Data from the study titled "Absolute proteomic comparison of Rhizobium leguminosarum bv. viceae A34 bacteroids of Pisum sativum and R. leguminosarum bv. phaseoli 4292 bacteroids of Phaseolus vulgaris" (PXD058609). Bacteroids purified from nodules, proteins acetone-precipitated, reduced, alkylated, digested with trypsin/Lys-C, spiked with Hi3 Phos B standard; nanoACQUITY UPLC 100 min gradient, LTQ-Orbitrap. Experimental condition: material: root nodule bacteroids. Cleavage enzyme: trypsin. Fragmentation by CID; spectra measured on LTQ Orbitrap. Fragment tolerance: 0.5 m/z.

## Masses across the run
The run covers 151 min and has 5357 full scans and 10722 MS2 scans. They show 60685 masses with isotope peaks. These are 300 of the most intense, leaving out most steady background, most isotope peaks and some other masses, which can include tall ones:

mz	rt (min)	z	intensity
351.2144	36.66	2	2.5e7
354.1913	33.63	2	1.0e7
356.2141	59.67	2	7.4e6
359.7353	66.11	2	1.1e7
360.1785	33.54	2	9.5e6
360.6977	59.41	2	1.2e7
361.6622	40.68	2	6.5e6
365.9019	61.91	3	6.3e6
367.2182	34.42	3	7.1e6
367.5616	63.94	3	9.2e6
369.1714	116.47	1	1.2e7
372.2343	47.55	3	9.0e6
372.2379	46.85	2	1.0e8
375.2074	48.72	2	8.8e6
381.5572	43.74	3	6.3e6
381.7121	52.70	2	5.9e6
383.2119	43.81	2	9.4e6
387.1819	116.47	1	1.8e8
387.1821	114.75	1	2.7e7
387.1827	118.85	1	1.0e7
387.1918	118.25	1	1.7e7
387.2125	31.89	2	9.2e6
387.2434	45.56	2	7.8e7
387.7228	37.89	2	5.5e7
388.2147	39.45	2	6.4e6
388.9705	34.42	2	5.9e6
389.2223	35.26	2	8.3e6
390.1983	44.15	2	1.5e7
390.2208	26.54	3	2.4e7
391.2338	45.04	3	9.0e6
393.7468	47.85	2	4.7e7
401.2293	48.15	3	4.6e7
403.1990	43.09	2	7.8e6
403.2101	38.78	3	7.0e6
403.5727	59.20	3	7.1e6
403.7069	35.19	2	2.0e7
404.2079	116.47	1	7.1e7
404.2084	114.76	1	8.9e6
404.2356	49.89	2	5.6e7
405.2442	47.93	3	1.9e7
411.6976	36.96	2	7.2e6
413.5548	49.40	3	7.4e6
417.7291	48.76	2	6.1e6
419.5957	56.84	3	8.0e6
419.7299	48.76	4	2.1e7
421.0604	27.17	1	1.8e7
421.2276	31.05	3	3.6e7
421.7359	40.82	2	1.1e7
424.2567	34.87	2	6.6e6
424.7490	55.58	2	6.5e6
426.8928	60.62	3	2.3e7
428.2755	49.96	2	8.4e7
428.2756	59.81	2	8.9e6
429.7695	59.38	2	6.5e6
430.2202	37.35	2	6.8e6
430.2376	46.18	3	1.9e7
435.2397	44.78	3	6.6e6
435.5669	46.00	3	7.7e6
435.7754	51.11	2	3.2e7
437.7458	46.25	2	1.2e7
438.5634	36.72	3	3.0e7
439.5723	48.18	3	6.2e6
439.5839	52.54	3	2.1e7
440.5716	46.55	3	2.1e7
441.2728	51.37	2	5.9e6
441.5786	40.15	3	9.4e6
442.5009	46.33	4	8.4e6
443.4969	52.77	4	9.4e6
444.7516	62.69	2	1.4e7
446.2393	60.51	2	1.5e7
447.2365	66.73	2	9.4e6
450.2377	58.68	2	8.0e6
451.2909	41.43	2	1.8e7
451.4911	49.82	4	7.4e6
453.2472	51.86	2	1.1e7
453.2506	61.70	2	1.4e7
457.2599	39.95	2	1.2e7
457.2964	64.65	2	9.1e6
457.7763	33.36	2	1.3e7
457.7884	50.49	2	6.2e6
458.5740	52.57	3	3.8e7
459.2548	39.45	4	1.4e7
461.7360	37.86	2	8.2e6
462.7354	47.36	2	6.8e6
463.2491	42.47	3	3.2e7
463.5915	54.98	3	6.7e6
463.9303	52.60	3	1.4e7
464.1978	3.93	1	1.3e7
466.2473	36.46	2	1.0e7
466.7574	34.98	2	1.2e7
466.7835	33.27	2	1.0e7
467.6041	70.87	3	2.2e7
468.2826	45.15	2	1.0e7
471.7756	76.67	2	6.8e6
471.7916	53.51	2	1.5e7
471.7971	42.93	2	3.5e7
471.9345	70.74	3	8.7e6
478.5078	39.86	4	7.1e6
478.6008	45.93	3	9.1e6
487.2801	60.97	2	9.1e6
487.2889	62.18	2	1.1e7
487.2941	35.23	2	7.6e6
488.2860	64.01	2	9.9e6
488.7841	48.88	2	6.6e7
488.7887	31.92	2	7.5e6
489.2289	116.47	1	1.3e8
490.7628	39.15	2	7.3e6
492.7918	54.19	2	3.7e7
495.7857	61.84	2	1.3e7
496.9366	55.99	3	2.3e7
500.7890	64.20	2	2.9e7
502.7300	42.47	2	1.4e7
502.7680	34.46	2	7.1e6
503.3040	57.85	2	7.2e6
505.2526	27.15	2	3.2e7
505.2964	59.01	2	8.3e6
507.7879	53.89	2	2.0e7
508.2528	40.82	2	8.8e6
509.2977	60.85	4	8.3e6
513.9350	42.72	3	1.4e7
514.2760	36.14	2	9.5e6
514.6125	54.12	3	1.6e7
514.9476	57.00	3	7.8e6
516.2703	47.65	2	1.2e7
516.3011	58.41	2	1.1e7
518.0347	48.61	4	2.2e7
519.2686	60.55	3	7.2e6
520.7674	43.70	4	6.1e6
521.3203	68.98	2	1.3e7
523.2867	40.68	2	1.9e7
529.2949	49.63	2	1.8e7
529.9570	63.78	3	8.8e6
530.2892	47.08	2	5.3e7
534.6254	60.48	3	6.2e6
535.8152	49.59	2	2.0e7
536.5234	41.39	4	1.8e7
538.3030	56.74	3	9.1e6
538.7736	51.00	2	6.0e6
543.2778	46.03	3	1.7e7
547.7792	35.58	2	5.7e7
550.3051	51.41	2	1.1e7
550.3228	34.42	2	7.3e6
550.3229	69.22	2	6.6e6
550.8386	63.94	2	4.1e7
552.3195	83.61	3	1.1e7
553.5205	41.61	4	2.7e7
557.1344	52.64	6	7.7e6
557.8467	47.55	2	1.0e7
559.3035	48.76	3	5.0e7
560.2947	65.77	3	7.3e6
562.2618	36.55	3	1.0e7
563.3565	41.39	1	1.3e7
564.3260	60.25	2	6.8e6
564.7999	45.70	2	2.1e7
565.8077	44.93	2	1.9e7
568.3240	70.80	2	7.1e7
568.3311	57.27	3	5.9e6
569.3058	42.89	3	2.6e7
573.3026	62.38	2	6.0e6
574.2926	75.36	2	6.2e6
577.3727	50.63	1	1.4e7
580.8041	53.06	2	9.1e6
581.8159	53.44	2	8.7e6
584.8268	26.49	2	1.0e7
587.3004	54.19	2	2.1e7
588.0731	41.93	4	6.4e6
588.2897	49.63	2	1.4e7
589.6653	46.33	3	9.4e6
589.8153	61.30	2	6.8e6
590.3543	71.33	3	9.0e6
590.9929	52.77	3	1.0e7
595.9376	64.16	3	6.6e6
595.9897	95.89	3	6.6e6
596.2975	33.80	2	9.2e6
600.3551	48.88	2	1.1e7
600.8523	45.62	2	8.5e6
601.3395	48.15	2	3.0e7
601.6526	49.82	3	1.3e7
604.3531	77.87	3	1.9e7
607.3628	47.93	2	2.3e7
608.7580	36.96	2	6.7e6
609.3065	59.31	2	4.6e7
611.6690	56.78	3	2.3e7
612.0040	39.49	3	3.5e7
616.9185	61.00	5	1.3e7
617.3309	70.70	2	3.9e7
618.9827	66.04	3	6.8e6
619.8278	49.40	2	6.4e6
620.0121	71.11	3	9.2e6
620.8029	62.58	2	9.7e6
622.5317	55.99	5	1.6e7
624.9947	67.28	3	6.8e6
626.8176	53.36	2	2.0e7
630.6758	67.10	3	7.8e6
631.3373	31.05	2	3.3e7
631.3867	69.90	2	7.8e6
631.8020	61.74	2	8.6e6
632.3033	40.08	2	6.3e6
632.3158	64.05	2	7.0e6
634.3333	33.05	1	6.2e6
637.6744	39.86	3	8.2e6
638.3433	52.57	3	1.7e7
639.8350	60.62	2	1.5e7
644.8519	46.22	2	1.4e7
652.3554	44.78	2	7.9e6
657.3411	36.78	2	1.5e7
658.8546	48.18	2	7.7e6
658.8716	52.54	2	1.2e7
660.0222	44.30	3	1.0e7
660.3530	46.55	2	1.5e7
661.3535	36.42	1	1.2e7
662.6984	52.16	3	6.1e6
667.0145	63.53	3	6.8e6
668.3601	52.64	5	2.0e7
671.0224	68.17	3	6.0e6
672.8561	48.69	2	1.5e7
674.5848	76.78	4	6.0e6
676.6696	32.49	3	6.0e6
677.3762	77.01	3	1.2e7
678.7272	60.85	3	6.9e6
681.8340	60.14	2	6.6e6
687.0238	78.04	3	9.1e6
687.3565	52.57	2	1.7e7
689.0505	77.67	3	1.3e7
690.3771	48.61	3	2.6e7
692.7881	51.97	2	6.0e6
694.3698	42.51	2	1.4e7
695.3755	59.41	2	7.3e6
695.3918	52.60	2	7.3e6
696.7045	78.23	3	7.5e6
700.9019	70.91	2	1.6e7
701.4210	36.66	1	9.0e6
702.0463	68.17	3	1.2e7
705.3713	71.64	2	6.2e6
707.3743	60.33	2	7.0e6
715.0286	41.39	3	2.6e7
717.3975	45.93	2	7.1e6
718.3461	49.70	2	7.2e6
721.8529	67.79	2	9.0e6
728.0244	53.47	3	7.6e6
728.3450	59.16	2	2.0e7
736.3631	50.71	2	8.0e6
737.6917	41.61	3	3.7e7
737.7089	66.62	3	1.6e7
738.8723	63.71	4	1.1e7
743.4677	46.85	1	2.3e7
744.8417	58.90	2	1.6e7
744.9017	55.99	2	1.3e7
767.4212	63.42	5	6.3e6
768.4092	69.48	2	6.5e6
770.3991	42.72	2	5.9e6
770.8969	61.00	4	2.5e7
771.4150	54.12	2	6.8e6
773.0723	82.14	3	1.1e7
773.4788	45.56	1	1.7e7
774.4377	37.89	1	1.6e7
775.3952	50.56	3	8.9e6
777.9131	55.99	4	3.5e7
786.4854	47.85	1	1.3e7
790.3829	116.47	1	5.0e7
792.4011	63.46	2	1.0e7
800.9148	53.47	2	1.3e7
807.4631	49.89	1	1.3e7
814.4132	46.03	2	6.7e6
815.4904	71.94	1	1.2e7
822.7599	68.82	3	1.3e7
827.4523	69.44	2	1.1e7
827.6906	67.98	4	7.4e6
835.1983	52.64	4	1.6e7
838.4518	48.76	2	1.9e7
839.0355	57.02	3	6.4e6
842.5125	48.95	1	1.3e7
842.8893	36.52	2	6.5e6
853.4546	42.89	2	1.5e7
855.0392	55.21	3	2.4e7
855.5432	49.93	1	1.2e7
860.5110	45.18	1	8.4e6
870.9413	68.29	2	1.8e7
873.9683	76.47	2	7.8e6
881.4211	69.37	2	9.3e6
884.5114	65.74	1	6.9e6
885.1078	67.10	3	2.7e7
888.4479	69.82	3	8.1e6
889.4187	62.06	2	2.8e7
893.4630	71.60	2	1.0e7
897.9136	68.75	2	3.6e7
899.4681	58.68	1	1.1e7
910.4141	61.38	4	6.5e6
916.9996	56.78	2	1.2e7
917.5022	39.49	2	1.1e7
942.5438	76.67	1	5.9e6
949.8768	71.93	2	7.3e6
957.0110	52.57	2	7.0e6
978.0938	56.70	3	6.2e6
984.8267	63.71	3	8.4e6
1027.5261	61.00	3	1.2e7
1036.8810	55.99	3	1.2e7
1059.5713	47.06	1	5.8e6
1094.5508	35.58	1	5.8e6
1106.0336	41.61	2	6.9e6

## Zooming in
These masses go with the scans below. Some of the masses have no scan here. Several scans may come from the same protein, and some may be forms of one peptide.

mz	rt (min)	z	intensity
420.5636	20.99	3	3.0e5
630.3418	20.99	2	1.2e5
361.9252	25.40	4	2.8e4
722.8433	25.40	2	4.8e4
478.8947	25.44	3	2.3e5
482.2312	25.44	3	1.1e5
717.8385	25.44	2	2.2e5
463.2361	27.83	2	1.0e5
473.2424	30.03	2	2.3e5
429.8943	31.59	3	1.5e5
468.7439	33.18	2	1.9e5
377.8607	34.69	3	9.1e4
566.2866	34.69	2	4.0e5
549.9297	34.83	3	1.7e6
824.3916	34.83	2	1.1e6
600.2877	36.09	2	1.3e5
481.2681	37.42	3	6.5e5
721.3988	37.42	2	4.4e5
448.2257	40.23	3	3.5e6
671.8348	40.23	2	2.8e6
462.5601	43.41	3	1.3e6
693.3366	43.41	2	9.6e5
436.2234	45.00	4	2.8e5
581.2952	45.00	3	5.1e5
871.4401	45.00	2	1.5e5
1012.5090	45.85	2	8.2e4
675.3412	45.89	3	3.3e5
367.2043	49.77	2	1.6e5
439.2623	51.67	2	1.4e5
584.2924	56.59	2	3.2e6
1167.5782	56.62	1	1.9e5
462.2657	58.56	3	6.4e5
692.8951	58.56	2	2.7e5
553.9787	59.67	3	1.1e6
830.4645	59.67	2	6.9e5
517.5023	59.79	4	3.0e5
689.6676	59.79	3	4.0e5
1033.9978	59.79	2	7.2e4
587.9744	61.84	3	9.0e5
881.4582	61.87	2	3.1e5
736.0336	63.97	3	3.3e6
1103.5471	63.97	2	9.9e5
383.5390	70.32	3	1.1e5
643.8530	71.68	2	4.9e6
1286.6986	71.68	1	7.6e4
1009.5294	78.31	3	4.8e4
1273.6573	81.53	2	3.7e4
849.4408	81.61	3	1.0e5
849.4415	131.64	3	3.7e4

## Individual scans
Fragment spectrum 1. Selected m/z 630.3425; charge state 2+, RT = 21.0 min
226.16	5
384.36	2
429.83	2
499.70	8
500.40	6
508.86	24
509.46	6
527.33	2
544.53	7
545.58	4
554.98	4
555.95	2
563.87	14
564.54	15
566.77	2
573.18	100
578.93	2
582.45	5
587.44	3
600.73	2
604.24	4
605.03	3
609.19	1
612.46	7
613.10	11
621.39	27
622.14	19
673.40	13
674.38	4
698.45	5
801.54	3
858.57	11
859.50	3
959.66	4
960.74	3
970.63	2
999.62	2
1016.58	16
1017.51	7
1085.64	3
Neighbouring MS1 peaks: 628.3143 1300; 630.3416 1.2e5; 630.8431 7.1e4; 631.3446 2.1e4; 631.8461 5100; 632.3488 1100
Proposed sequence: DKGTGKEQQIR - high, 99%
Source protein: Chaperone protein DnaK (dnaK, O33528)
Fragment ions: 226.16 b2-H2O; 508.86 y9++; 527.33 y4-NH3; 544.53 y4; 563.87 y10-H2O++; 573.18 y10++; 587.44 b6; 621.39 parent-H2O++; 622.14 parent-NH3++; 673.40 y5; 674.38 y5 iso1; 698.45 b7-H2O; 801.54 y6; 858.57 y7; 859.50 y7 iso1; 959.66 y8; 999.62 y9-NH3; 1016.58 y9; 1017.51 y9 iso1; 1085.64 b10

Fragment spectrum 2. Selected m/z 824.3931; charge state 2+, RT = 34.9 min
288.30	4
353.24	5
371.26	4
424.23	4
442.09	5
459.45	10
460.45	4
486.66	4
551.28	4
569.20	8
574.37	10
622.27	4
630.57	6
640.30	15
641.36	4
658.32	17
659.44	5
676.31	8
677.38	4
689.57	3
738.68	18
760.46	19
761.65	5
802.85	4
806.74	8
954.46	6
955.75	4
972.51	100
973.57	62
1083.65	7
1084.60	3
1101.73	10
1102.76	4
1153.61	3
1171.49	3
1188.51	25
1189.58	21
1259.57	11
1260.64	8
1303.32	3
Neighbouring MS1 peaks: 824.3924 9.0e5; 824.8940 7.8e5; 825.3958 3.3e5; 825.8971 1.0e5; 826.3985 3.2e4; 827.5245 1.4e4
Proposed sequence: TASEASEPDADDIKAK - high, 99%
Source protein: Chaperone protein DnaK (dnaK, O33528)
Fragment ions: 371.26 b4-H2O; 442.09 b5-H2O; 459.45 y4; 551.28 y10++; 574.37 y5; 630.57 y12++; 658.32 b7-H2O; 659.44 b7-H2O iso1; 676.31 b7; 677.38 b7 iso1; 689.57 y6; 738.68 y14++; 760.46 y7; 761.65 y7 iso1; 954.46 y9-H2O; 972.51 y9; 973.57 y9 iso1; 1083.65 y10-H2O; 1101.73 y10; 1102.76 y10 iso1; 1188.51 y11; 1259.57 y12; 1260.64 y12 iso1

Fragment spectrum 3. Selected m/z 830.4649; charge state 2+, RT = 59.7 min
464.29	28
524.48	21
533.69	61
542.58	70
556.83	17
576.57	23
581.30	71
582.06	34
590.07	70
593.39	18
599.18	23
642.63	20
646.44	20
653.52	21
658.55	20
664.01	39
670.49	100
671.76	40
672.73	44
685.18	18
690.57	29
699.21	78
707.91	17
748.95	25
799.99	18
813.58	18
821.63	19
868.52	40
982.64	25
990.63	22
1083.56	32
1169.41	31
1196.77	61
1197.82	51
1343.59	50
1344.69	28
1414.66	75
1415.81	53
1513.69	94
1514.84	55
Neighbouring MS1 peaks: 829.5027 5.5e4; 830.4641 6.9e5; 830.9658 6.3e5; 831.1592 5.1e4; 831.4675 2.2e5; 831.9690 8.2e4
Proposed sequence: RQAVTNPTNTLFAVK - high, 99%
Source protein: Chaperone protein DnaK (dnaK, O33528)
Fragment ions: 464.29 y4; 542.58 b10++; 599.18 b11++; 670.49 b6; 707.91 b13++; 821.63 parent-H2O++; 868.52 b8; 982.64 b9; 990.63 y9; 1083.56 b10; 1196.77 b11; 1197.82 b11 iso1; 1343.59 b12; 1344.69 b12 iso1; 1414.66 b13; 1415.81 b13 iso1; 1513.69 b14; 1514.84 b14 iso1

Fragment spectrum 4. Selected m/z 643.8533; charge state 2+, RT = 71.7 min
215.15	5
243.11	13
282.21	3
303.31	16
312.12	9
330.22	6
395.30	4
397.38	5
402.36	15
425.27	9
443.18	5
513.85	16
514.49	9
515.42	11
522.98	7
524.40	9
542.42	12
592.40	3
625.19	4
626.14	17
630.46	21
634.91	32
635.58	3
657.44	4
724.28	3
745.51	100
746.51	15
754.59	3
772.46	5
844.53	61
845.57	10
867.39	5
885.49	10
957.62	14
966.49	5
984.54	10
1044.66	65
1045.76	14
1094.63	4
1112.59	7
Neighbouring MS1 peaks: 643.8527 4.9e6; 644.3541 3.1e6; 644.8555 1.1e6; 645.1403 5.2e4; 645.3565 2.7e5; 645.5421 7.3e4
Proposed sequence: LESLVDDLVQR - high, 99%
Source protein: Chaperone protein DnaK (dnaK, O33528)
Fragment ions: 215.15 a2; 243.11 b2; 303.31 y2; 312.12 b3-H2O; 330.22 b3; 402.36 y3; 425.27 b4-H2O; 443.18 b4; 513.85 y9-H2O++; 515.42 y4; 522.98 y9++; 524.40 b5-H2O; 542.42 b5; 630.46 y5; 634.91 parent-H2O++; 657.44 b6; 745.51 y6; 746.51 y6 iso1; 754.59 b7-H2O; 772.46 b7; 844.53 y7; 845.57 y7 iso1; 867.39 b8-H2O; 885.49 b8; 957.62 y8; 966.49 b9-H2O; 984.54 b9; 1044.66 y9; 1045.76 y9 iso1; 1094.63 b10-H2O; 1112.59 b10

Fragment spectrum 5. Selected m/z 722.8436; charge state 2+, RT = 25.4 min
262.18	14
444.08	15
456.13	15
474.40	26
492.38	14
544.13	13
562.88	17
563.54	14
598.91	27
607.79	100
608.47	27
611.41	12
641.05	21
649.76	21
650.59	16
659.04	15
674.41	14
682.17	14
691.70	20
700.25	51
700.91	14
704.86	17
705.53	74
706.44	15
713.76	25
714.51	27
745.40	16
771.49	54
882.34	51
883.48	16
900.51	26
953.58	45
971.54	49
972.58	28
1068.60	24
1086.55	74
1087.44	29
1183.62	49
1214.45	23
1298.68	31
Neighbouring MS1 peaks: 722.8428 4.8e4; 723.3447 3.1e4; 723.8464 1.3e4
Proposed sequence: MVKDAEAHATEDK - high, 99%
Source protein: Chaperone protein DnaK (dnaK, O33528)
Fragment ions: 262.18 y2; 474.40 b4; 492.38 y4; 544.13 y10++; 563.54 y5; 598.91 y11-H2O++; 607.79 y11++; 674.41 b6; 700.25 y6; 713.76 parent-H2O++; 745.40 b7; 771.49 y7; 900.51 y8; 953.58 b9; 971.54 y9; 972.58 y9 iso1; 1068.60 y10-H2O; 1086.55 y10; 1087.44 y10 iso1; 1183.62 b11; 1298.68 b12

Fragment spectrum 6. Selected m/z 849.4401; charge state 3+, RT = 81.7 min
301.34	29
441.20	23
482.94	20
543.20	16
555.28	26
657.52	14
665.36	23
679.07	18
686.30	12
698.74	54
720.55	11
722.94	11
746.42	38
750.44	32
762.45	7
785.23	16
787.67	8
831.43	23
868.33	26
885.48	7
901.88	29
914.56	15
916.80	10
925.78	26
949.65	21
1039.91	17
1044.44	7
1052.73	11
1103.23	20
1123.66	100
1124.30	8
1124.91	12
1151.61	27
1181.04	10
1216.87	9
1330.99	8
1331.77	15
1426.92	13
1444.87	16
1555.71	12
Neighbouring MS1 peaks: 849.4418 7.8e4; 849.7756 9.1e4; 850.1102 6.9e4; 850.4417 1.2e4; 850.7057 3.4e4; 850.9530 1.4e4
Proposed sequence: IELSSSQQTEINLPFITADASGPK - fairly high, 90%
Source protein: Chaperone protein DnaK (dnaK, O33528)
Fragment ions: 301.34 y3; 441.20 y5-H2O; 746.42 y8; 901.88 y17++; 1044.44 b19++; 1052.73 y20++; 1103.23 b10 or y11; 1123.66 b21++; 1555.71 y15-NH3

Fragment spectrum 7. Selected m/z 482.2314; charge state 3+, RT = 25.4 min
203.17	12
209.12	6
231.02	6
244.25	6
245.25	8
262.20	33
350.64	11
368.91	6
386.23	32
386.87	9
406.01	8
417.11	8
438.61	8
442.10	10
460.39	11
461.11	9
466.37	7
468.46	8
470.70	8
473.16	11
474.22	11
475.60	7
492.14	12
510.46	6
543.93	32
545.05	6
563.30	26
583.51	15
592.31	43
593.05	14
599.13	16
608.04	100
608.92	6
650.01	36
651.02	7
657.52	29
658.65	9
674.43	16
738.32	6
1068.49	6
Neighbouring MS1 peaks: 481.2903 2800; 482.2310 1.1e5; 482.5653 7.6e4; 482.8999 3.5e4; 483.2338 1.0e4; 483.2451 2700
Same neutral mass as scan 5, at another charge and at about the same time. Shared peaks include that scan's b6, y2, y4, y5, y10++ and y11++.
Proposed sequence: MVKDAEAHATEDK - high, 99%
Source protein: Chaperone protein DnaK (dnaK, O33528)
Fragment ions: 203.17 a2; 231.02 b2; 244.25 y2-H2O; 245.25 y2-NH3; 262.20 y2; 350.64 y6++; 386.23 y7++; 438.61 y12+++; 468.46 b9-H2O++; 492.14 y4; 543.93 y10++; 563.30 y5; 583.51 b11-H2O++; 592.31 b11++; 608.04 y11++; 650.01 b12++; 657.52 y12++; 674.43 b6; 1068.49 y10-H2O

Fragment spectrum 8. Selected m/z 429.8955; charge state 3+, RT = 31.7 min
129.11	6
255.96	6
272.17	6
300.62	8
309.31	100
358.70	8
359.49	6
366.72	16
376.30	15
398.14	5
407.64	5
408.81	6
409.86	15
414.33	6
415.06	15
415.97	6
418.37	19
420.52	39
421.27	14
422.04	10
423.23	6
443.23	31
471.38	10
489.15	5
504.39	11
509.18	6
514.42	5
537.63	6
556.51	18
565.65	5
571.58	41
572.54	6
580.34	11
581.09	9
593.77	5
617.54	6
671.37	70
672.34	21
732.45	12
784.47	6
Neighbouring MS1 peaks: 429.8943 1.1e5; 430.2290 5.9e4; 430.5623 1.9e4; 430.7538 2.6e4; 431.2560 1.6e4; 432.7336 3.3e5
Proposed sequence: RDNGIDLKNDK - high, 99%
Source protein: Chaperone protein DnaK (dnaK, O33528)
Fragment ions: 272.17 b2; 309.31 y5++; 366.72 y6++; 376.30 y3; 414.33 y7-H2O++; 443.23 b4; 504.39 y4; 556.51 b5; 571.58 b10++; 617.54 y5; 671.37 b6; 672.34 b6 iso1; 732.45 y6; 784.47 b7

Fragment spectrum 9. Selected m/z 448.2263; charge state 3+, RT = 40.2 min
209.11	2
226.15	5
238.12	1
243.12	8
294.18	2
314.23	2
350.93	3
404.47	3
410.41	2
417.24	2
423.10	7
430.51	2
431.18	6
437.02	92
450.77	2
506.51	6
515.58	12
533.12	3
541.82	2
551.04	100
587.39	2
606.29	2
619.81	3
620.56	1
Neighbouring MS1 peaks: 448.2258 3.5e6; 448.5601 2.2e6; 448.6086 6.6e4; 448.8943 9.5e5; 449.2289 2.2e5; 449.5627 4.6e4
Proposed sequence: NQAESLIHSSEK - fairly high, 90%
Source protein: Chaperone protein DnaK (dnaK, O33528)
Fragment ions: 243.12 b2; 350.93 y6++; 515.58 y9++; 541.82 y10-H2O++; 551.04 y10++; 587.39 y5

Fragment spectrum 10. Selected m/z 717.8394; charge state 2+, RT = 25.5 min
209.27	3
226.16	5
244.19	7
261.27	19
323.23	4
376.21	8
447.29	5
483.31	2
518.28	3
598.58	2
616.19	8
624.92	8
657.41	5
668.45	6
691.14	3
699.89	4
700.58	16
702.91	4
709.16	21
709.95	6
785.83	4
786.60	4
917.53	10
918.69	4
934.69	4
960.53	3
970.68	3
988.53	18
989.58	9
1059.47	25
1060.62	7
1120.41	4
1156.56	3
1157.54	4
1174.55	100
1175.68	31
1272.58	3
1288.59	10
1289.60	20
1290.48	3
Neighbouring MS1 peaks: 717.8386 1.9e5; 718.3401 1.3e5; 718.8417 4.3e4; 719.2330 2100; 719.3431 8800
Proposed sequence: VSQGEREMAADNK - high, 99%
Source protein: Chaperone protein DnaK (dnaK, O33528)
Fragment ions: 244.19 y2-NH3; 261.27 y2; 376.21 y3; 447.29 y4; 483.31 b5-H2O; 518.28 y5; 624.92 y11++; 657.41 b6; 668.45 y12++; 709.16 parent-H2O++; 786.60 b7; 917.53 b8; 918.69 b8 iso1; 960.53 a9; 988.53 b9; 989.58 b9 iso1; 1059.47 b10; 1060.62 b10 iso1; 1156.56 b11-H2O; 1157.54 b11-NH3; 1174.55 b11; 1175.68 b11 iso1; 1288.59 b12

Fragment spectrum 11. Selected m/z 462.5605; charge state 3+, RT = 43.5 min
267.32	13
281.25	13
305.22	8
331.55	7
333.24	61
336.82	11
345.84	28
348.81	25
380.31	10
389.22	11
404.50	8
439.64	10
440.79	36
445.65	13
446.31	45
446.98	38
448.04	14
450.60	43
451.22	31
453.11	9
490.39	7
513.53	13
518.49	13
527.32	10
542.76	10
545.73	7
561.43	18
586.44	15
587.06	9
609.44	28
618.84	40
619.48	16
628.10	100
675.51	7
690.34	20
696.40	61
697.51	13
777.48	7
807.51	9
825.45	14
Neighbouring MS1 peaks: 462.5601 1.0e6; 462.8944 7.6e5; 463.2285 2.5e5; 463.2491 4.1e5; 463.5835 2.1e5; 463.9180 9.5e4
Proposed sequence: MKETAESYLGEK - high, 99%
Source protein: Chaperone protein DnaK (dnaK, O33528)
Fragment ions: 281.25 b5++; 305.22 y5++; 333.24 y3; 336.82 b6-H2O++; 345.84 b6++; 348.81 y6++; 380.31 b7-H2O++; 389.22 b3 or b7++; 446.31 y4; 518.49 b9-H2O++; 527.32 b9++; 561.43 b5; 609.44 y5; 628.10 y11++; 690.34 b6; 696.40 y6; 697.51 y6 iso1; 777.48 b7; 825.45 y7

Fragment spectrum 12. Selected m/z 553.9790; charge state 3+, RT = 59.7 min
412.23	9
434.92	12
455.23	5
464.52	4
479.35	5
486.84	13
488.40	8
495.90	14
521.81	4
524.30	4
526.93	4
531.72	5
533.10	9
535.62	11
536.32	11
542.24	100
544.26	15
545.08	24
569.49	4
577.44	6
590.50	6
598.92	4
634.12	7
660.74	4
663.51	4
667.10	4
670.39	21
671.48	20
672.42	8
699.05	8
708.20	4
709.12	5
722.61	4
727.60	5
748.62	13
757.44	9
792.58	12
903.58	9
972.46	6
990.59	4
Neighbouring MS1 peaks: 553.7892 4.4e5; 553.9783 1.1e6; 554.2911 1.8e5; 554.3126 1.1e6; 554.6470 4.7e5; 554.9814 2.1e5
Same neutral mass as scan 3, at another charge and at about the same time. Shared peaks include that scan's b6, b10++, b11++, b13++, y4 and y9.
Proposed sequence: RQAVTNPTNTLFAVK - high, 99%
Source protein: Chaperone protein DnaK (dnaK, O33528)
Fragment ions: 434.92 b8++; 455.23 b4; 464.52 y4; 486.84 y9-H2O++; 495.90 y9++; 542.24 b10++; 577.44 y5; 598.92 b11++; 670.39 b6; 708.20 b13++; 748.62 b14-H2O++; 757.44 b14++; 792.58 y7; 990.59 y9

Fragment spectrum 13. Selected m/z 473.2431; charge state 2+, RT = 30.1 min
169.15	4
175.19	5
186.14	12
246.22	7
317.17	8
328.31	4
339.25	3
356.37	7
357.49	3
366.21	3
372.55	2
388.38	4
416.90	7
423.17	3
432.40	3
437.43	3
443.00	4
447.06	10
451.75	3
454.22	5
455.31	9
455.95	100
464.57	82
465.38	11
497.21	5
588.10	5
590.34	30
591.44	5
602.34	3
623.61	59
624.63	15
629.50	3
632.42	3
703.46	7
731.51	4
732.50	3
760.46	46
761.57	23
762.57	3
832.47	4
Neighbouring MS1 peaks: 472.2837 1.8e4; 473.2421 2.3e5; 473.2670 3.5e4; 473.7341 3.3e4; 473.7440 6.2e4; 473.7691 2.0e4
Proposed sequence: GQGLDSAAAR - high, 99%
Source protein: Geranylgeranyl diphosphate synthase type II (GGE66_006436, A0A7W9ZYZ0)
Fragment ions: 169.15 b2-NH3; 175.19 y1; 186.14 b2; 246.22 y2; 317.17 y3; 328.31 a4; 339.25 b4-NH3; 356.37 b4; 388.38 y4; 454.22 b5-NH3; 464.57 parent-H2O++; 590.34 y6; 591.44 y6 iso1; 703.46 y7; 760.46 y8; 761.57 y8 iso1

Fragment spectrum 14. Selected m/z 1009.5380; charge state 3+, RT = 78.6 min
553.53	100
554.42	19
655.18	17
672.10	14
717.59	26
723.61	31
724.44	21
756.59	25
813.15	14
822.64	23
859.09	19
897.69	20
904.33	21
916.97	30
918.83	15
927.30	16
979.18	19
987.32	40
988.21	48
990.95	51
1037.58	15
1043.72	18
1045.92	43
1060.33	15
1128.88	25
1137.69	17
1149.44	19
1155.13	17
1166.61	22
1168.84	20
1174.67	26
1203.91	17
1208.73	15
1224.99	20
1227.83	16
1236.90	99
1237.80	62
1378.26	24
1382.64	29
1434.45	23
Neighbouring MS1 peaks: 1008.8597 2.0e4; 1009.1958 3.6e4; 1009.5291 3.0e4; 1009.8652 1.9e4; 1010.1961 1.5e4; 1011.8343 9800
Proposed sequence: VSQGEREMAADNKLLGQFDLVGLPPSPR at M+2 - medium, 65%; VSQGEREMAADN[+0.9840]KLLGQFDLVGLPPSPR at M+1 - very low, 10%
The extra dalton could be deamidation or an isotope peak.
Source protein: a variant or close relative of Chaperone protein DnaK (dnaK, O33528), if the peptide is right
Fragment ions under the best match: 553.53 y5; 554.42 y5 iso1; 723.61 y7; 756.59 b14-H2O++; 813.15 b15-H2O++; 822.64 y8; 904.33 y25+++; 918.83 b26+++ or y9-NH3; 979.18 b18-H2O++; 988.21 b18++; 1045.92 b19++; 1174.67 b11; 1227.83 b23-H2O++; 1236.90 b23++; 1382.64 y13

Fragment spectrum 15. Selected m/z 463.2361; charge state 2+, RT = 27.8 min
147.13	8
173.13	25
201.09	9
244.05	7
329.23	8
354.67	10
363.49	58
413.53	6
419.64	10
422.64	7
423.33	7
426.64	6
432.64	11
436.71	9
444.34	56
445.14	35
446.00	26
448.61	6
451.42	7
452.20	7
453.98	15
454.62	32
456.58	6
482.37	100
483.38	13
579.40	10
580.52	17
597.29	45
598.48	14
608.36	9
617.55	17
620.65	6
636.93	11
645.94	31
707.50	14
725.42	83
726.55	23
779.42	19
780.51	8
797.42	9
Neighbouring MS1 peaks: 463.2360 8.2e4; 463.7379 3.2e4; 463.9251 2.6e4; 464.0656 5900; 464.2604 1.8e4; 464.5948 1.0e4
Proposed sequence: SLKDYGDK - high, 99%
Source protein: Chaperone protein DnaK (dnaK, O33528)
Fragment ions: 147.13 y1; 173.13 a2; 201.09 b2; 329.23 b3; 363.49 y6++; 444.34 b4; 454.62 parent-H2O++; 482.37 y4; 483.38 y4 iso1; 579.40 a5 or y5-H2O; 597.29 y5; 598.48 y5 iso1; 707.50 y6-H2O; 725.42 y6; 726.55 y6 iso1; 779.42 b7; 780.51 b7 iso1

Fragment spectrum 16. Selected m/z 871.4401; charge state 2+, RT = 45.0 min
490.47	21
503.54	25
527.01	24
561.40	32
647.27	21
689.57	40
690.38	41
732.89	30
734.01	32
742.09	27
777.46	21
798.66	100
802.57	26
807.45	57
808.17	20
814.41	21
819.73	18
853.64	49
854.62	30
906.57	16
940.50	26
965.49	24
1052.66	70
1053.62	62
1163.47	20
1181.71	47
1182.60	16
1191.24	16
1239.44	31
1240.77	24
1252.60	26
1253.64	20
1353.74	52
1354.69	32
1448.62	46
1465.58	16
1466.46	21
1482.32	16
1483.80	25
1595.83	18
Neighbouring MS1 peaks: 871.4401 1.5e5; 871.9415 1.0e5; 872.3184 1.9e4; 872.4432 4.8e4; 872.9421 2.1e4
Relative to scan 11, the neutral mass is about 356.21 Da heavier. Recurring here: scan 11's b5, b6 and b7. Moved by the same mass, divided by the ion's charge: that scan's y3 to 689.57 (y6 here), y4 to 802.57 (y7 here), y5 to 965.49 (y8 here), y6 to 1052.66 (y9 here), y6++ to 527.01 (y9++ here).
Proposed sequence: MKETAESYLGEKVEK - high, 98%
Source protein: Chaperone protein DnaK (dnaK, O33528)
Fragment ions: 490.47 b4; 503.54 y4; 527.01 y9++; 561.40 b5; 689.57 y6; 690.38 b6; 734.01 b13++; 742.09 y13++; 777.46 b7; 798.66 b14++; 802.57 y7; 940.50 b8; 965.49 y8; 1052.66 y9; 1181.71 y10; 1182.60 y10 iso1; 1252.60 y11; 1253.64 y11 iso1; 1353.74 y12; 1354.69 y12 iso1; 1595.83 b14

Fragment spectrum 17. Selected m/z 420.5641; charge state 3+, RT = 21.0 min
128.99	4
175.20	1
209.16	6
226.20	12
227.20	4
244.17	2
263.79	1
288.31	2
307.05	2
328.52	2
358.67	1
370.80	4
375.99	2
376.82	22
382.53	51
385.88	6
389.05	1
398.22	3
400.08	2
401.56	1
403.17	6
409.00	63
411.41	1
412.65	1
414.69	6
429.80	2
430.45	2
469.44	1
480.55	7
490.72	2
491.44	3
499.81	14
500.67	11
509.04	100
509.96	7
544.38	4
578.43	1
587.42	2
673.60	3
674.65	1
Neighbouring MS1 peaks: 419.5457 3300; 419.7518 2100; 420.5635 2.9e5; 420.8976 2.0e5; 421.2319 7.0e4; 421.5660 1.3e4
Same neutral mass as scan 1, at another charge and at about the same time. Recurring here: that scan's y4, y5 and y9++.
Proposed sequence: DKGTGKEQQIR - fairly high, 95%
Source protein: Chaperone protein DnaK (dnaK, O33528)
Fragment ions: 226.20 b2-H2O; 288.31 y2; 382.53 y10+++; 480.55 y8++; 499.81 y9-H2O++; 509.04 y9++; 544.38 y4; 673.60 y5; 674.65 y5 iso1

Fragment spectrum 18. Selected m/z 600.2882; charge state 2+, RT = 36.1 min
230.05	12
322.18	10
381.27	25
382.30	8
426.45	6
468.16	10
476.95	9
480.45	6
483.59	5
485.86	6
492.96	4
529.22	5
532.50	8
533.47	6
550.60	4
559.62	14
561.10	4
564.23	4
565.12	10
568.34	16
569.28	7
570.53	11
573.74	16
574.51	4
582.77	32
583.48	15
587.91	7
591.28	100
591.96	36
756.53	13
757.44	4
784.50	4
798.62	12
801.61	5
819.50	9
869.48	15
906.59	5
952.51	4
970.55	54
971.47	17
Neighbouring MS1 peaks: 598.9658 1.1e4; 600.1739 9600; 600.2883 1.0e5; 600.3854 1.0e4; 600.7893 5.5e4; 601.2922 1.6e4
Proposed sequence: TQTLM[+15.9949]EVSM[+15.9949]K - high, 99%
Source protein: Chaperone protein DnaK (dnaK, O33528)
Fragment ions: 230.05 b2; 381.27 y3; 382.30 y3 iso1; 476.95 y8-H2O++; 480.45 y4; 485.86 y8++; 756.53 y6; 757.44 y6 iso1; 819.50 b7; 869.48 y7; 906.59 b8; 952.51 y8-H2O; 970.55 y8; 971.47 y8 iso1

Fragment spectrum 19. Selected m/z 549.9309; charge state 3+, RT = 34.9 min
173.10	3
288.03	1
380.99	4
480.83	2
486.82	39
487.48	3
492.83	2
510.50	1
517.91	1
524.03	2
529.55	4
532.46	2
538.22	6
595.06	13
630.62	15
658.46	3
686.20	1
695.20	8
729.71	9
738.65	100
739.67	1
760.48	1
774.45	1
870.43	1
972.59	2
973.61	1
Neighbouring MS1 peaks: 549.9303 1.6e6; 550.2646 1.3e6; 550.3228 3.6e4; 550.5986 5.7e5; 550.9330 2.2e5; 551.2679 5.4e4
The same neutral mass as scan 2, at another charge and at about the same time. Shared peaks include that scan's y9, y12++ and y14++.
Proposed sequence: TASEASEPDADDIKAK - fairly high, 90%
Source protein: Chaperone protein DnaK (dnaK, O33528)
Fragment ions: 173.10 b2; 380.99 y7++; 486.82 y9++; 492.83 y14+++; 595.06 y11++; 630.62 y12++; 658.46 b7-H2O; 695.20 y13++; 729.71 y14-H2O++; 738.65 y14++; 972.59 y9; 973.61 y9 iso1

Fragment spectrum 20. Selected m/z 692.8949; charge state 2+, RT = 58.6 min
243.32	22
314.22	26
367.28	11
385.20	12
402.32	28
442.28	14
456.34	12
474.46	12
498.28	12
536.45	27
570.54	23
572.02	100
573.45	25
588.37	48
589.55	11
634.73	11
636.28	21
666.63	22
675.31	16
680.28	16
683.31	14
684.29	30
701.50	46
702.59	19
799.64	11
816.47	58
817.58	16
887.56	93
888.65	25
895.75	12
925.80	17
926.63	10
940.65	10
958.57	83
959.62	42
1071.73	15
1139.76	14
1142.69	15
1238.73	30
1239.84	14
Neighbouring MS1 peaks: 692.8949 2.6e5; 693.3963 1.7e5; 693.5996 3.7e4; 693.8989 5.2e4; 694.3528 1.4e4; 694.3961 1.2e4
Proposed sequence: LEALAADLGERVK - high, 99%
Source protein: 3-oxoacyl-[acyl-carrier-protein] reductase (A4A59_17860, A0A154IIS0)
Fragment ions: 243.32 b2; 314.22 b3; 385.20 y3-NH3; 402.32 y3; 498.28 b5; 536.45 y10++; 570.54 b11++; 572.02 y11++; 588.37 y5; 589.55 y5 iso1; 701.50 y6; 702.59 y6 iso1; 816.47 y7; 817.58 y7 iso1; 887.56 y8; 888.65 y8 iso1; 940.65 y9-H2O; 958.57 y9; 959.62 y9 iso1; 1071.73 y10; 1139.76 b11; 1142.69 y11; 1238.73 b12; 1239.84 b12 iso1

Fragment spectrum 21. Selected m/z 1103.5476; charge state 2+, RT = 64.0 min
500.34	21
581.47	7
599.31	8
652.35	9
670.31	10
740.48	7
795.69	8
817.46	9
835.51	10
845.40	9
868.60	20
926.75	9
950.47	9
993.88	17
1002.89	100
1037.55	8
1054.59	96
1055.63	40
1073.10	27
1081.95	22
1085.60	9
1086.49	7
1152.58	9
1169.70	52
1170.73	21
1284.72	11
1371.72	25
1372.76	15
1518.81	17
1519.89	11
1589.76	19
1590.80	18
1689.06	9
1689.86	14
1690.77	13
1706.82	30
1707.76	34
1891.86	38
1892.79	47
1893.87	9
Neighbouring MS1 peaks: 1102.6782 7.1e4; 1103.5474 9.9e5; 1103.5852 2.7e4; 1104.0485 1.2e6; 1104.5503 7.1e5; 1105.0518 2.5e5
Proposed sequence: TTPSMVAFSDDGERLVGQPAK - high, 99%
Source protein: Chaperone protein DnaK (dnaK, O33528)
Fragment ions: 500.34 y5; 581.47 y6-H2O; 599.31 b6-H2O or y6; 670.31 b7-H2O; 795.69 y15++; 817.46 b8-H2O; 835.51 b8; 868.60 y8; 1002.89 y19++; 1037.55 b10; 1054.59 y10; 1055.63 y10 iso1; 1152.58 b11; 1169.70 y11; 1170.73 y11 iso1; 1284.72 y12; 1371.72 y13; 1372.76 y13 iso1; 1518.81 y14; 1519.89 y14 iso1; 1589.76 y15 or b15-H2O; 1689.06 y16; 1689.86 b16-NH3; 1690.77 b16-NH3 iso1; 1706.82 b16; 1707.76 b16 iso1; 1891.86 b18; 1892.79 b18 iso1

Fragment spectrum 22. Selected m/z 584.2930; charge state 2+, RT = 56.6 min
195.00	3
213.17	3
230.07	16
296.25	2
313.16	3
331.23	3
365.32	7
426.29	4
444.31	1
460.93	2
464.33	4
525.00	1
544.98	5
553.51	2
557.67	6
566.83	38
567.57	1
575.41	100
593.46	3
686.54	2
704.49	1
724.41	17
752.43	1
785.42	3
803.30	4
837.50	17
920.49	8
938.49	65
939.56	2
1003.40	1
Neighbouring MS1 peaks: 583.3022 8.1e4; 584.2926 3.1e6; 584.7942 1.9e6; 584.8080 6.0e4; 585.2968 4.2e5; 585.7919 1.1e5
Relative to scan 18, this peptide measures about 31.99 Da lighter. Shared peaks include that scan's b2. Shifted by that mass: scan 18's y6 to 724.41, y7 to 837.50, y8 to 938.49.
Proposed sequence: TQTLMEVSMK - high, 99%
Source protein: Chaperone protein DnaK (dnaK, O33528)
Fragment ions: 213.17 b2-NH3; 230.07 b2; 313.16 b3-H2O; 331.23 b3; 365.32 y3; 426.29 b4-H2O; 444.31 b4; 464.33 y4; 593.46 y5; 704.49 b6; 724.41 y6; 785.42 b7-H2O; 837.50 y7; 920.49 y8-H2O; 938.49 y8; 939.56 y8 iso1

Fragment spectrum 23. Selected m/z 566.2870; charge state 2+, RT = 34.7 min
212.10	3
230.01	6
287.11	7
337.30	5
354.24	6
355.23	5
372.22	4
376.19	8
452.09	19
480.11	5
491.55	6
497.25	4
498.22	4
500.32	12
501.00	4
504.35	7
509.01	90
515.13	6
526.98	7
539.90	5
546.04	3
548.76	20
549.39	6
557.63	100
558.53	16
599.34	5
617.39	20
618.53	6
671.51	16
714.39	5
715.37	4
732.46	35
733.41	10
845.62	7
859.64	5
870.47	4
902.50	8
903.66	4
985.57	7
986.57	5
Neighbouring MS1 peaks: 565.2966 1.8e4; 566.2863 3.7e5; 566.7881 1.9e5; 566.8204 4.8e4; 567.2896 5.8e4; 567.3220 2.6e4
Compared with scan 8, the neutral mass is about 156.11 Da lighter. Shared peaks include that scan's y3, y4, y5 and y6. Moved by the same mass: scan 8's b4 to 287.11 (b3 here), b6 to 515.13 (b5 here).
Proposed sequence: DNGIDLKNDK - high, 99%
Source protein: Chaperone protein DnaK (dnaK, O33528)
Fragment ions: 212.10 b2-H2O; 230.01 b2; 287.11 b3; 372.22 a4; 376.19 y3; 452.09 y8++; 497.25 b5-H2O; 504.35 y4; 509.01 y9++; 515.13 b5; 557.63 parent-H2O++; 599.34 y5-H2O; 617.39 y5; 618.53 y5 iso1; 714.39 y6-H2O; 732.46 y6; 733.41 y6 iso1; 845.62 y7; 870.47 b8; 902.50 y8; 903.66 y8 iso1; 985.57 b9; 986.57 b9 iso1

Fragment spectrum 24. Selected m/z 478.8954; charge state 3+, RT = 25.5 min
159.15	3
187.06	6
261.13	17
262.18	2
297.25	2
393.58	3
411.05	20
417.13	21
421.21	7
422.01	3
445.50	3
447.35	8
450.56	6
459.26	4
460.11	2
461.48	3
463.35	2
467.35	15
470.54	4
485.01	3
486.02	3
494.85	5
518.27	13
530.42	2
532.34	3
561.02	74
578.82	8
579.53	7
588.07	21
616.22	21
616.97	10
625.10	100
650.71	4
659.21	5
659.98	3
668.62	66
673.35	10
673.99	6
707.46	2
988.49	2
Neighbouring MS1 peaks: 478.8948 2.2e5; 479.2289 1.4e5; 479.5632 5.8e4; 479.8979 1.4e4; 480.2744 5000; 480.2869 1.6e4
The same neutral mass as scan 10, in a different charge state and at about the same time. The peaks in common include that scan's b9, y2, y4, y5, y11++ and y12++.
Proposed sequence: VSQGEREMAADNK - high, 99%
Source protein: Chaperone protein DnaK (dnaK, O33528)
Fragment ions: 159.15 a2; 187.06 b2; 261.13 y2; 297.25 b3-H2O; 411.05 y11-H2O+++; 417.13 y11+++; 447.35 y4; 494.85 b9++; 518.27 y5; 530.42 b10++; 532.34 y9++; 561.02 y10++; 588.07 b11++; 616.22 y11-NH3++ or y11-H2O++; 625.10 y11++; 668.62 y12++; 988.49 b9

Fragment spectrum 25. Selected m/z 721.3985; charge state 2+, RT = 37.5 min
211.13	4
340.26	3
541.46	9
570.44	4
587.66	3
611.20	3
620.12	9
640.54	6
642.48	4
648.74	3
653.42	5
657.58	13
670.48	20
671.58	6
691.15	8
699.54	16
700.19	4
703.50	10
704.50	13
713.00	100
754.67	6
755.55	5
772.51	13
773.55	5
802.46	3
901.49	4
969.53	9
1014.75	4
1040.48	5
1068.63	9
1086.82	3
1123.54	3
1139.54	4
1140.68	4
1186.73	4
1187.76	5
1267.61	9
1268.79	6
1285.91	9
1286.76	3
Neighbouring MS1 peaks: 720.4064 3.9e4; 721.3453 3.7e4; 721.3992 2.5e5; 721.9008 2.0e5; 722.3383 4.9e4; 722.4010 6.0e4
Proposed sequence: RVTALEQGNVAQR - high, 99%
Source protein: Uncharacterized protein (DLJ82_3549, A0A2Z4YKJ1)
Fragment ions: 340.26 b3-NH3; 541.46 b5; 642.48 a6; 653.42 b6-NH3; 670.48 b6; 671.58 b6 iso1; 772.51 y7; 773.55 y7 iso1; 901.49 y8; 969.53 b9; 1014.75 y9; 1068.63 b10; 1186.73 y11; 1285.91 y12; 1286.76 y12 iso1

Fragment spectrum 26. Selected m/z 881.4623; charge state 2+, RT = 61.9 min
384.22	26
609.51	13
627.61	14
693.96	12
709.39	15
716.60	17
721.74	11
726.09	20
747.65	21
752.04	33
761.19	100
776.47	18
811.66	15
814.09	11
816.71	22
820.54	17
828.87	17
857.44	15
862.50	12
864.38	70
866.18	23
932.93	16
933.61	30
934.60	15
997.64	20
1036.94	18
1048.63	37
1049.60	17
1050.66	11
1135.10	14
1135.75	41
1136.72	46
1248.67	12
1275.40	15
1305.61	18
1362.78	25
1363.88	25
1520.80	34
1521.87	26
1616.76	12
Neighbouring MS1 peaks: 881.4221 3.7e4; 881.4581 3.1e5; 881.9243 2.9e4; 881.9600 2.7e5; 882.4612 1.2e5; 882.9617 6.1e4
Proposed sequence: IQASGGLSDADIEKMVK - high, 99%
Source protein: Chaperone protein DnaK (dnaK, O33528)
Fragment ions: 609.51 b7-H2O; 627.61 b7; 716.60 y14-H2O++; 747.65 y6; 752.04 y15-H2O++; 761.19 y15++; 862.50 y7; 933.61 y8; 934.60 y8 iso1; 997.64 b11-H2O; 1048.63 y9; 1049.60 y9 iso1; 1135.75 y10; 1248.67 y11; 1305.61 y12; 1362.78 y13; 1363.88 y13 iso1; 1520.80 y15; 1521.87 y15 iso1

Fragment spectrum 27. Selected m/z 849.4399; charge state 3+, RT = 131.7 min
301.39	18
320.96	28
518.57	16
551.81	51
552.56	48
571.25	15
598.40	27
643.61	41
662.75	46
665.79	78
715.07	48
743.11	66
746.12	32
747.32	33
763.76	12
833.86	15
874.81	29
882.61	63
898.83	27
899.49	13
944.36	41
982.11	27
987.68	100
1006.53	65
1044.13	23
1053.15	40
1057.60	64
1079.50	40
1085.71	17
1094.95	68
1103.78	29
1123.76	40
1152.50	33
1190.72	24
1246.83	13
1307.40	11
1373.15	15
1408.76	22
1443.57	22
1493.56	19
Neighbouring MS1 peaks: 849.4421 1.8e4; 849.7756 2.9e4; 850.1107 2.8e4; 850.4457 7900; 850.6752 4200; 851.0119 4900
Proposed sequence: IELSSSQQTEINLPFITADASGPK - fairly high, 90%
Source protein: Chaperone protein DnaK (dnaK, O33528)
Fragment ions: 301.39 y3; 665.79 y13++ or b12++; 1006.53 y10; 1085.71 y11-H2O or b10-H2O; 1103.78 y11 or b10; 1123.76 b21++; 1152.50 b22++ or y22++; 1443.57 b13 or y14

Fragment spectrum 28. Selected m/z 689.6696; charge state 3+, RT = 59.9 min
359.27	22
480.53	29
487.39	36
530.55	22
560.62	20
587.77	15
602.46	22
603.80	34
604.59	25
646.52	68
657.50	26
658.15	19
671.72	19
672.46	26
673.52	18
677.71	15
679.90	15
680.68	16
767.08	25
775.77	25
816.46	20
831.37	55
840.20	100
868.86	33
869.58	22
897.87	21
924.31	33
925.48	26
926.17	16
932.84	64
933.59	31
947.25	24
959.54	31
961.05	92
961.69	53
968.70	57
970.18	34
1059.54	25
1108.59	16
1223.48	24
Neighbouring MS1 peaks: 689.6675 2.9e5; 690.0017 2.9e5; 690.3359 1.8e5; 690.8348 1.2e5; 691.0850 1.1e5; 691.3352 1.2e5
Proposed sequence: MAADERAAYEDELDRLAK - high, 99%
Source protein: Uncharacterized protein (DLJ82_3549, A0A2Z4YKJ1)
Fragment ions: 480.53 y8++; 487.39 y4; 560.62 y14+++; 602.46 y5; 775.77 y13++; 816.46 b8; 840.20 y14++; 868.86 b15++; 897.87 y15++; 932.84 y16++; 959.54 y8; 961.05 b17++; 968.70 y17++; 1108.59 b10; 1223.48 b11

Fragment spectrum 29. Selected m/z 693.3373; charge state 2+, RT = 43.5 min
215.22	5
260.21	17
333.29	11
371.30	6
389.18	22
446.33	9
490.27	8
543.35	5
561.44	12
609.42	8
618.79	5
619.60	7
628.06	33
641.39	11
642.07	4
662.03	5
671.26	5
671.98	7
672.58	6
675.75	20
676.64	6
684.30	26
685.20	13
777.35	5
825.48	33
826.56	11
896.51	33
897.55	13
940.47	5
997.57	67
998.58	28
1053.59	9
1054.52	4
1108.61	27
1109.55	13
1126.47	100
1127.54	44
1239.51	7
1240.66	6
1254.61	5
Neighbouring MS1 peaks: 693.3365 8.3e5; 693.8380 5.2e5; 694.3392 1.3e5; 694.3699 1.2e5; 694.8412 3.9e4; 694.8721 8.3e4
Same neutral mass as scan 11, at another charge and at about the same time. The peaks in common include scan 11's b5, b7, y3, y4, y5, y7 and y11++.
Proposed sequence: MKETAESYLGEK - high, 99%
Source protein: Chaperone protein DnaK (dnaK, O33528)
Fragment ions: 260.21 b2; 333.29 y3; 371.30 b3-H2O; 389.18 b3; 446.33 y4; 490.27 b4; 543.35 b5-H2O; 561.44 b5; 609.42 y5; 618.79 y11-H2O++; 628.06 y11++; 684.30 parent-H2O++; 777.35 b7; 825.48 y7; 826.56 y7 iso1; 896.51 y8; 897.55 y8 iso1; 940.47 b8; 997.57 y9; 998.58 y9 iso1; 1053.59 b9; 1054.52 b9 iso1; 1108.61 y10-H2O; 1126.47 y10; 1127.54 y10 iso1; 1239.51 b11; 1240.66 b11 iso1; 1254.61 y11

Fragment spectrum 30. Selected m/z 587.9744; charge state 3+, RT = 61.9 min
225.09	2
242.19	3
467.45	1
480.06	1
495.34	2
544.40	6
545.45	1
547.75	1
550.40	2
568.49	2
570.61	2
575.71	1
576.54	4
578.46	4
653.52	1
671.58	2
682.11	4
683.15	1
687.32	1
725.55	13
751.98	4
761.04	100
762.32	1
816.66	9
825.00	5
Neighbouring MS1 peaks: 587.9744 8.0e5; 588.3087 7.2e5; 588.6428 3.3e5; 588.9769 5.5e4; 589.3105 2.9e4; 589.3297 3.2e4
Proposed sequence: IQASGGLSDADIEKMVK - fairly high, 90%
Source protein: Chaperone protein DnaK (dnaK, O33528)
Fragment ions: 242.19 b2; 682.11 y13++; 725.55 y14++; 751.98 y15-H2O++; 761.04 y15++; 816.66 y16-NH3++; 825.00 y16++

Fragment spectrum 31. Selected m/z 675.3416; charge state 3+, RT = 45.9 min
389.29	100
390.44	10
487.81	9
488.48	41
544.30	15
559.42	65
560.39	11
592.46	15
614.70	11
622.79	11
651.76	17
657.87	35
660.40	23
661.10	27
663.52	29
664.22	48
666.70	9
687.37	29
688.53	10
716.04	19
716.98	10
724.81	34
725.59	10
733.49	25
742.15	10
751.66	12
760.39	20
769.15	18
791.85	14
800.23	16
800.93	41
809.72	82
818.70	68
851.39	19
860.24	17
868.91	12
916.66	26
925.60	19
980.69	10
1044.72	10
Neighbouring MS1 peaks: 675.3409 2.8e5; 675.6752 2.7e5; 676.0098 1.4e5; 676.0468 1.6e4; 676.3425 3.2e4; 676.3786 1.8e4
Proposed sequence: KSQTFSTAEDNQQAVTIR - high, 99%
Source protein: Chaperone protein DnaK (dnaK, O33528)
Fragment ions: 389.29 y3; 390.44 y3 iso1; 488.48 y4; 559.42 y5; 560.39 y5 iso1; 592.46 b5; 622.79 y11++; 660.40 b12-H2O++; 687.37 y6; 688.53 y6 iso1; 733.49 b13++; 769.15 b14++; 809.72 b15-H2O++; 818.70 b15++; 851.39 b8; 868.91 b16++; 916.66 b17-H2O++; 925.60 b17++; 980.69 b9; 1044.72 y9

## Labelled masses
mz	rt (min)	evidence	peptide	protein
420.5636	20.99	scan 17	DKGTGKEQQIR	dnaK
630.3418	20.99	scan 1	DKGTGKEQQIR	dnaK
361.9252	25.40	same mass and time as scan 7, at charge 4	MVKDAEAHATEDK	dnaK
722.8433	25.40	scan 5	MVKDAEAHATEDK	dnaK
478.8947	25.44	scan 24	VSQGEREMAADNK	dnaK
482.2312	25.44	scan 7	MVKDAEAHATEDK	dnaK
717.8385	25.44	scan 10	VSQGEREMAADNK	dnaK
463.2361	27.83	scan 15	SLKDYGDK	dnaK
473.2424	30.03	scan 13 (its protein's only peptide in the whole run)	GQGLDSAAAR	Geranylgeranyl diphosphate synthase type II (A0A7W9ZYZ0) (rests on one peptide)
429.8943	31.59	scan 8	RDNGIDLKNDK	dnaK
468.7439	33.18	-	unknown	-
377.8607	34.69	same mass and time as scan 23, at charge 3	DNGIDLKNDK	dnaK
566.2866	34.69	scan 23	DNGIDLKNDK	dnaK
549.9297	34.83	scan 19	TASEASEPDADDIKAK	dnaK
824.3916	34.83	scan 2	TASEASEPDADDIKAK	dnaK
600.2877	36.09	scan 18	TQTLM[+15.9949]EVSM[+15.9949]K	dnaK
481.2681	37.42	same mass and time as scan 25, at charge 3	RVTALEQGNVAQR	Uncharacterized protein (A0A2Z4YKJ1)
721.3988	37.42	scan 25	RVTALEQGNVAQR	Uncharacterized protein (A0A2Z4YKJ1)
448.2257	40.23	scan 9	NQAESLIHSSEK	dnaK
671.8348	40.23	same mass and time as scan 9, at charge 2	NQAESLIHSSEK	dnaK
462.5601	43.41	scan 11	MKETAESYLGEK	dnaK
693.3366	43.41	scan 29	MKETAESYLGEK	dnaK
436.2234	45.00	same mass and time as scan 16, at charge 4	MKETAESYLGEKVEK	dnaK
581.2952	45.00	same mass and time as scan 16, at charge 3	MKETAESYLGEKVEK	dnaK
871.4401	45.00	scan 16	MKETAESYLGEKVEK	dnaK
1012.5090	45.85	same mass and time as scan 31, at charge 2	KSQTFSTAEDNQQAVTIR	dnaK
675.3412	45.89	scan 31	KSQTFSTAEDNQQAVTIR	dnaK
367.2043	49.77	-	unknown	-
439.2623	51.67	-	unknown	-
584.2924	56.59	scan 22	TQTLMEVSMK	dnaK
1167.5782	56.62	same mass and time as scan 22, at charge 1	TQTLMEVSMK	dnaK
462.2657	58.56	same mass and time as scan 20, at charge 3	LEALAADLGERVK	3-oxoacyl-[acyl-carrier-protein] reductase (A0A154IIS0)
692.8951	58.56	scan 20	LEALAADLGERVK	3-oxoacyl-[acyl-carrier-protein] reductase (A0A154IIS0)
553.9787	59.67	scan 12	RQAVTNPTNTLFAVK	dnaK
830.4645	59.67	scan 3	RQAVTNPTNTLFAVK	dnaK
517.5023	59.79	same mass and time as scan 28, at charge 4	MAADERAAYEDELDRLAK	Uncharacterized protein (A0A2Z4YKJ1)
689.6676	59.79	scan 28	MAADERAAYEDELDRLAK	Uncharacterized protein (A0A2Z4YKJ1)
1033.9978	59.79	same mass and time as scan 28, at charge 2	MAADERAAYEDELDRLAK	Uncharacterized protein (A0A2Z4YKJ1)
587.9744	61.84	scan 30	IQASGGLSDADIEKMVK	dnaK
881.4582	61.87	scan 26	IQASGGLSDADIEKMVK	dnaK
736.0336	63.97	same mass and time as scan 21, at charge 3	TTPSMVAFSDDGERLVGQPAK	dnaK
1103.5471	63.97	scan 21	TTPSMVAFSDDGERLVGQPAK	dnaK
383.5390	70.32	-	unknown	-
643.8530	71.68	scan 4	LESLVDDLVQR	dnaK
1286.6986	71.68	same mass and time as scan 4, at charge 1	LESLVDDLVQR	dnaK
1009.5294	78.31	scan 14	VSQGEREMAADNKLLGQFDLVGLPPSPR at M+2 (uncertain)	a variant or close relative of dnaK, if the peptide is right
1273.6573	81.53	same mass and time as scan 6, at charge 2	IELSSSQQTEINLPFITADASGPK	dnaK
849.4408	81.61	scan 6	IELSSSQQTEINLPFITADASGPK	dnaK
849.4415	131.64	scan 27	IELSSSQQTEINLPFITADASGPK	dnaK

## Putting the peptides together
- Scans 1, 2, 3, 4, 5, 6, 7, 8, 9, 10, 11, 12, 15, 16, 17, 18, 19, 21, 22, 23, 24, 26, 27, 29, 30 and 31: 17 peptides of Chaperone protein DnaK (dnaK, O33528). These scans cover residues 35-70, 123-137, 241-251, 266-289, 300-310, 417-447, 485-522, 532-551 and 569-594 of its 638 residues. Scan 14 may belong here too.
- Scans 25 and 28: 2 peptides of Uncharacterized protein (DLJ82_3549, A0A2Z4YKJ1). These scans cover residues 80-110 of its 152 residues.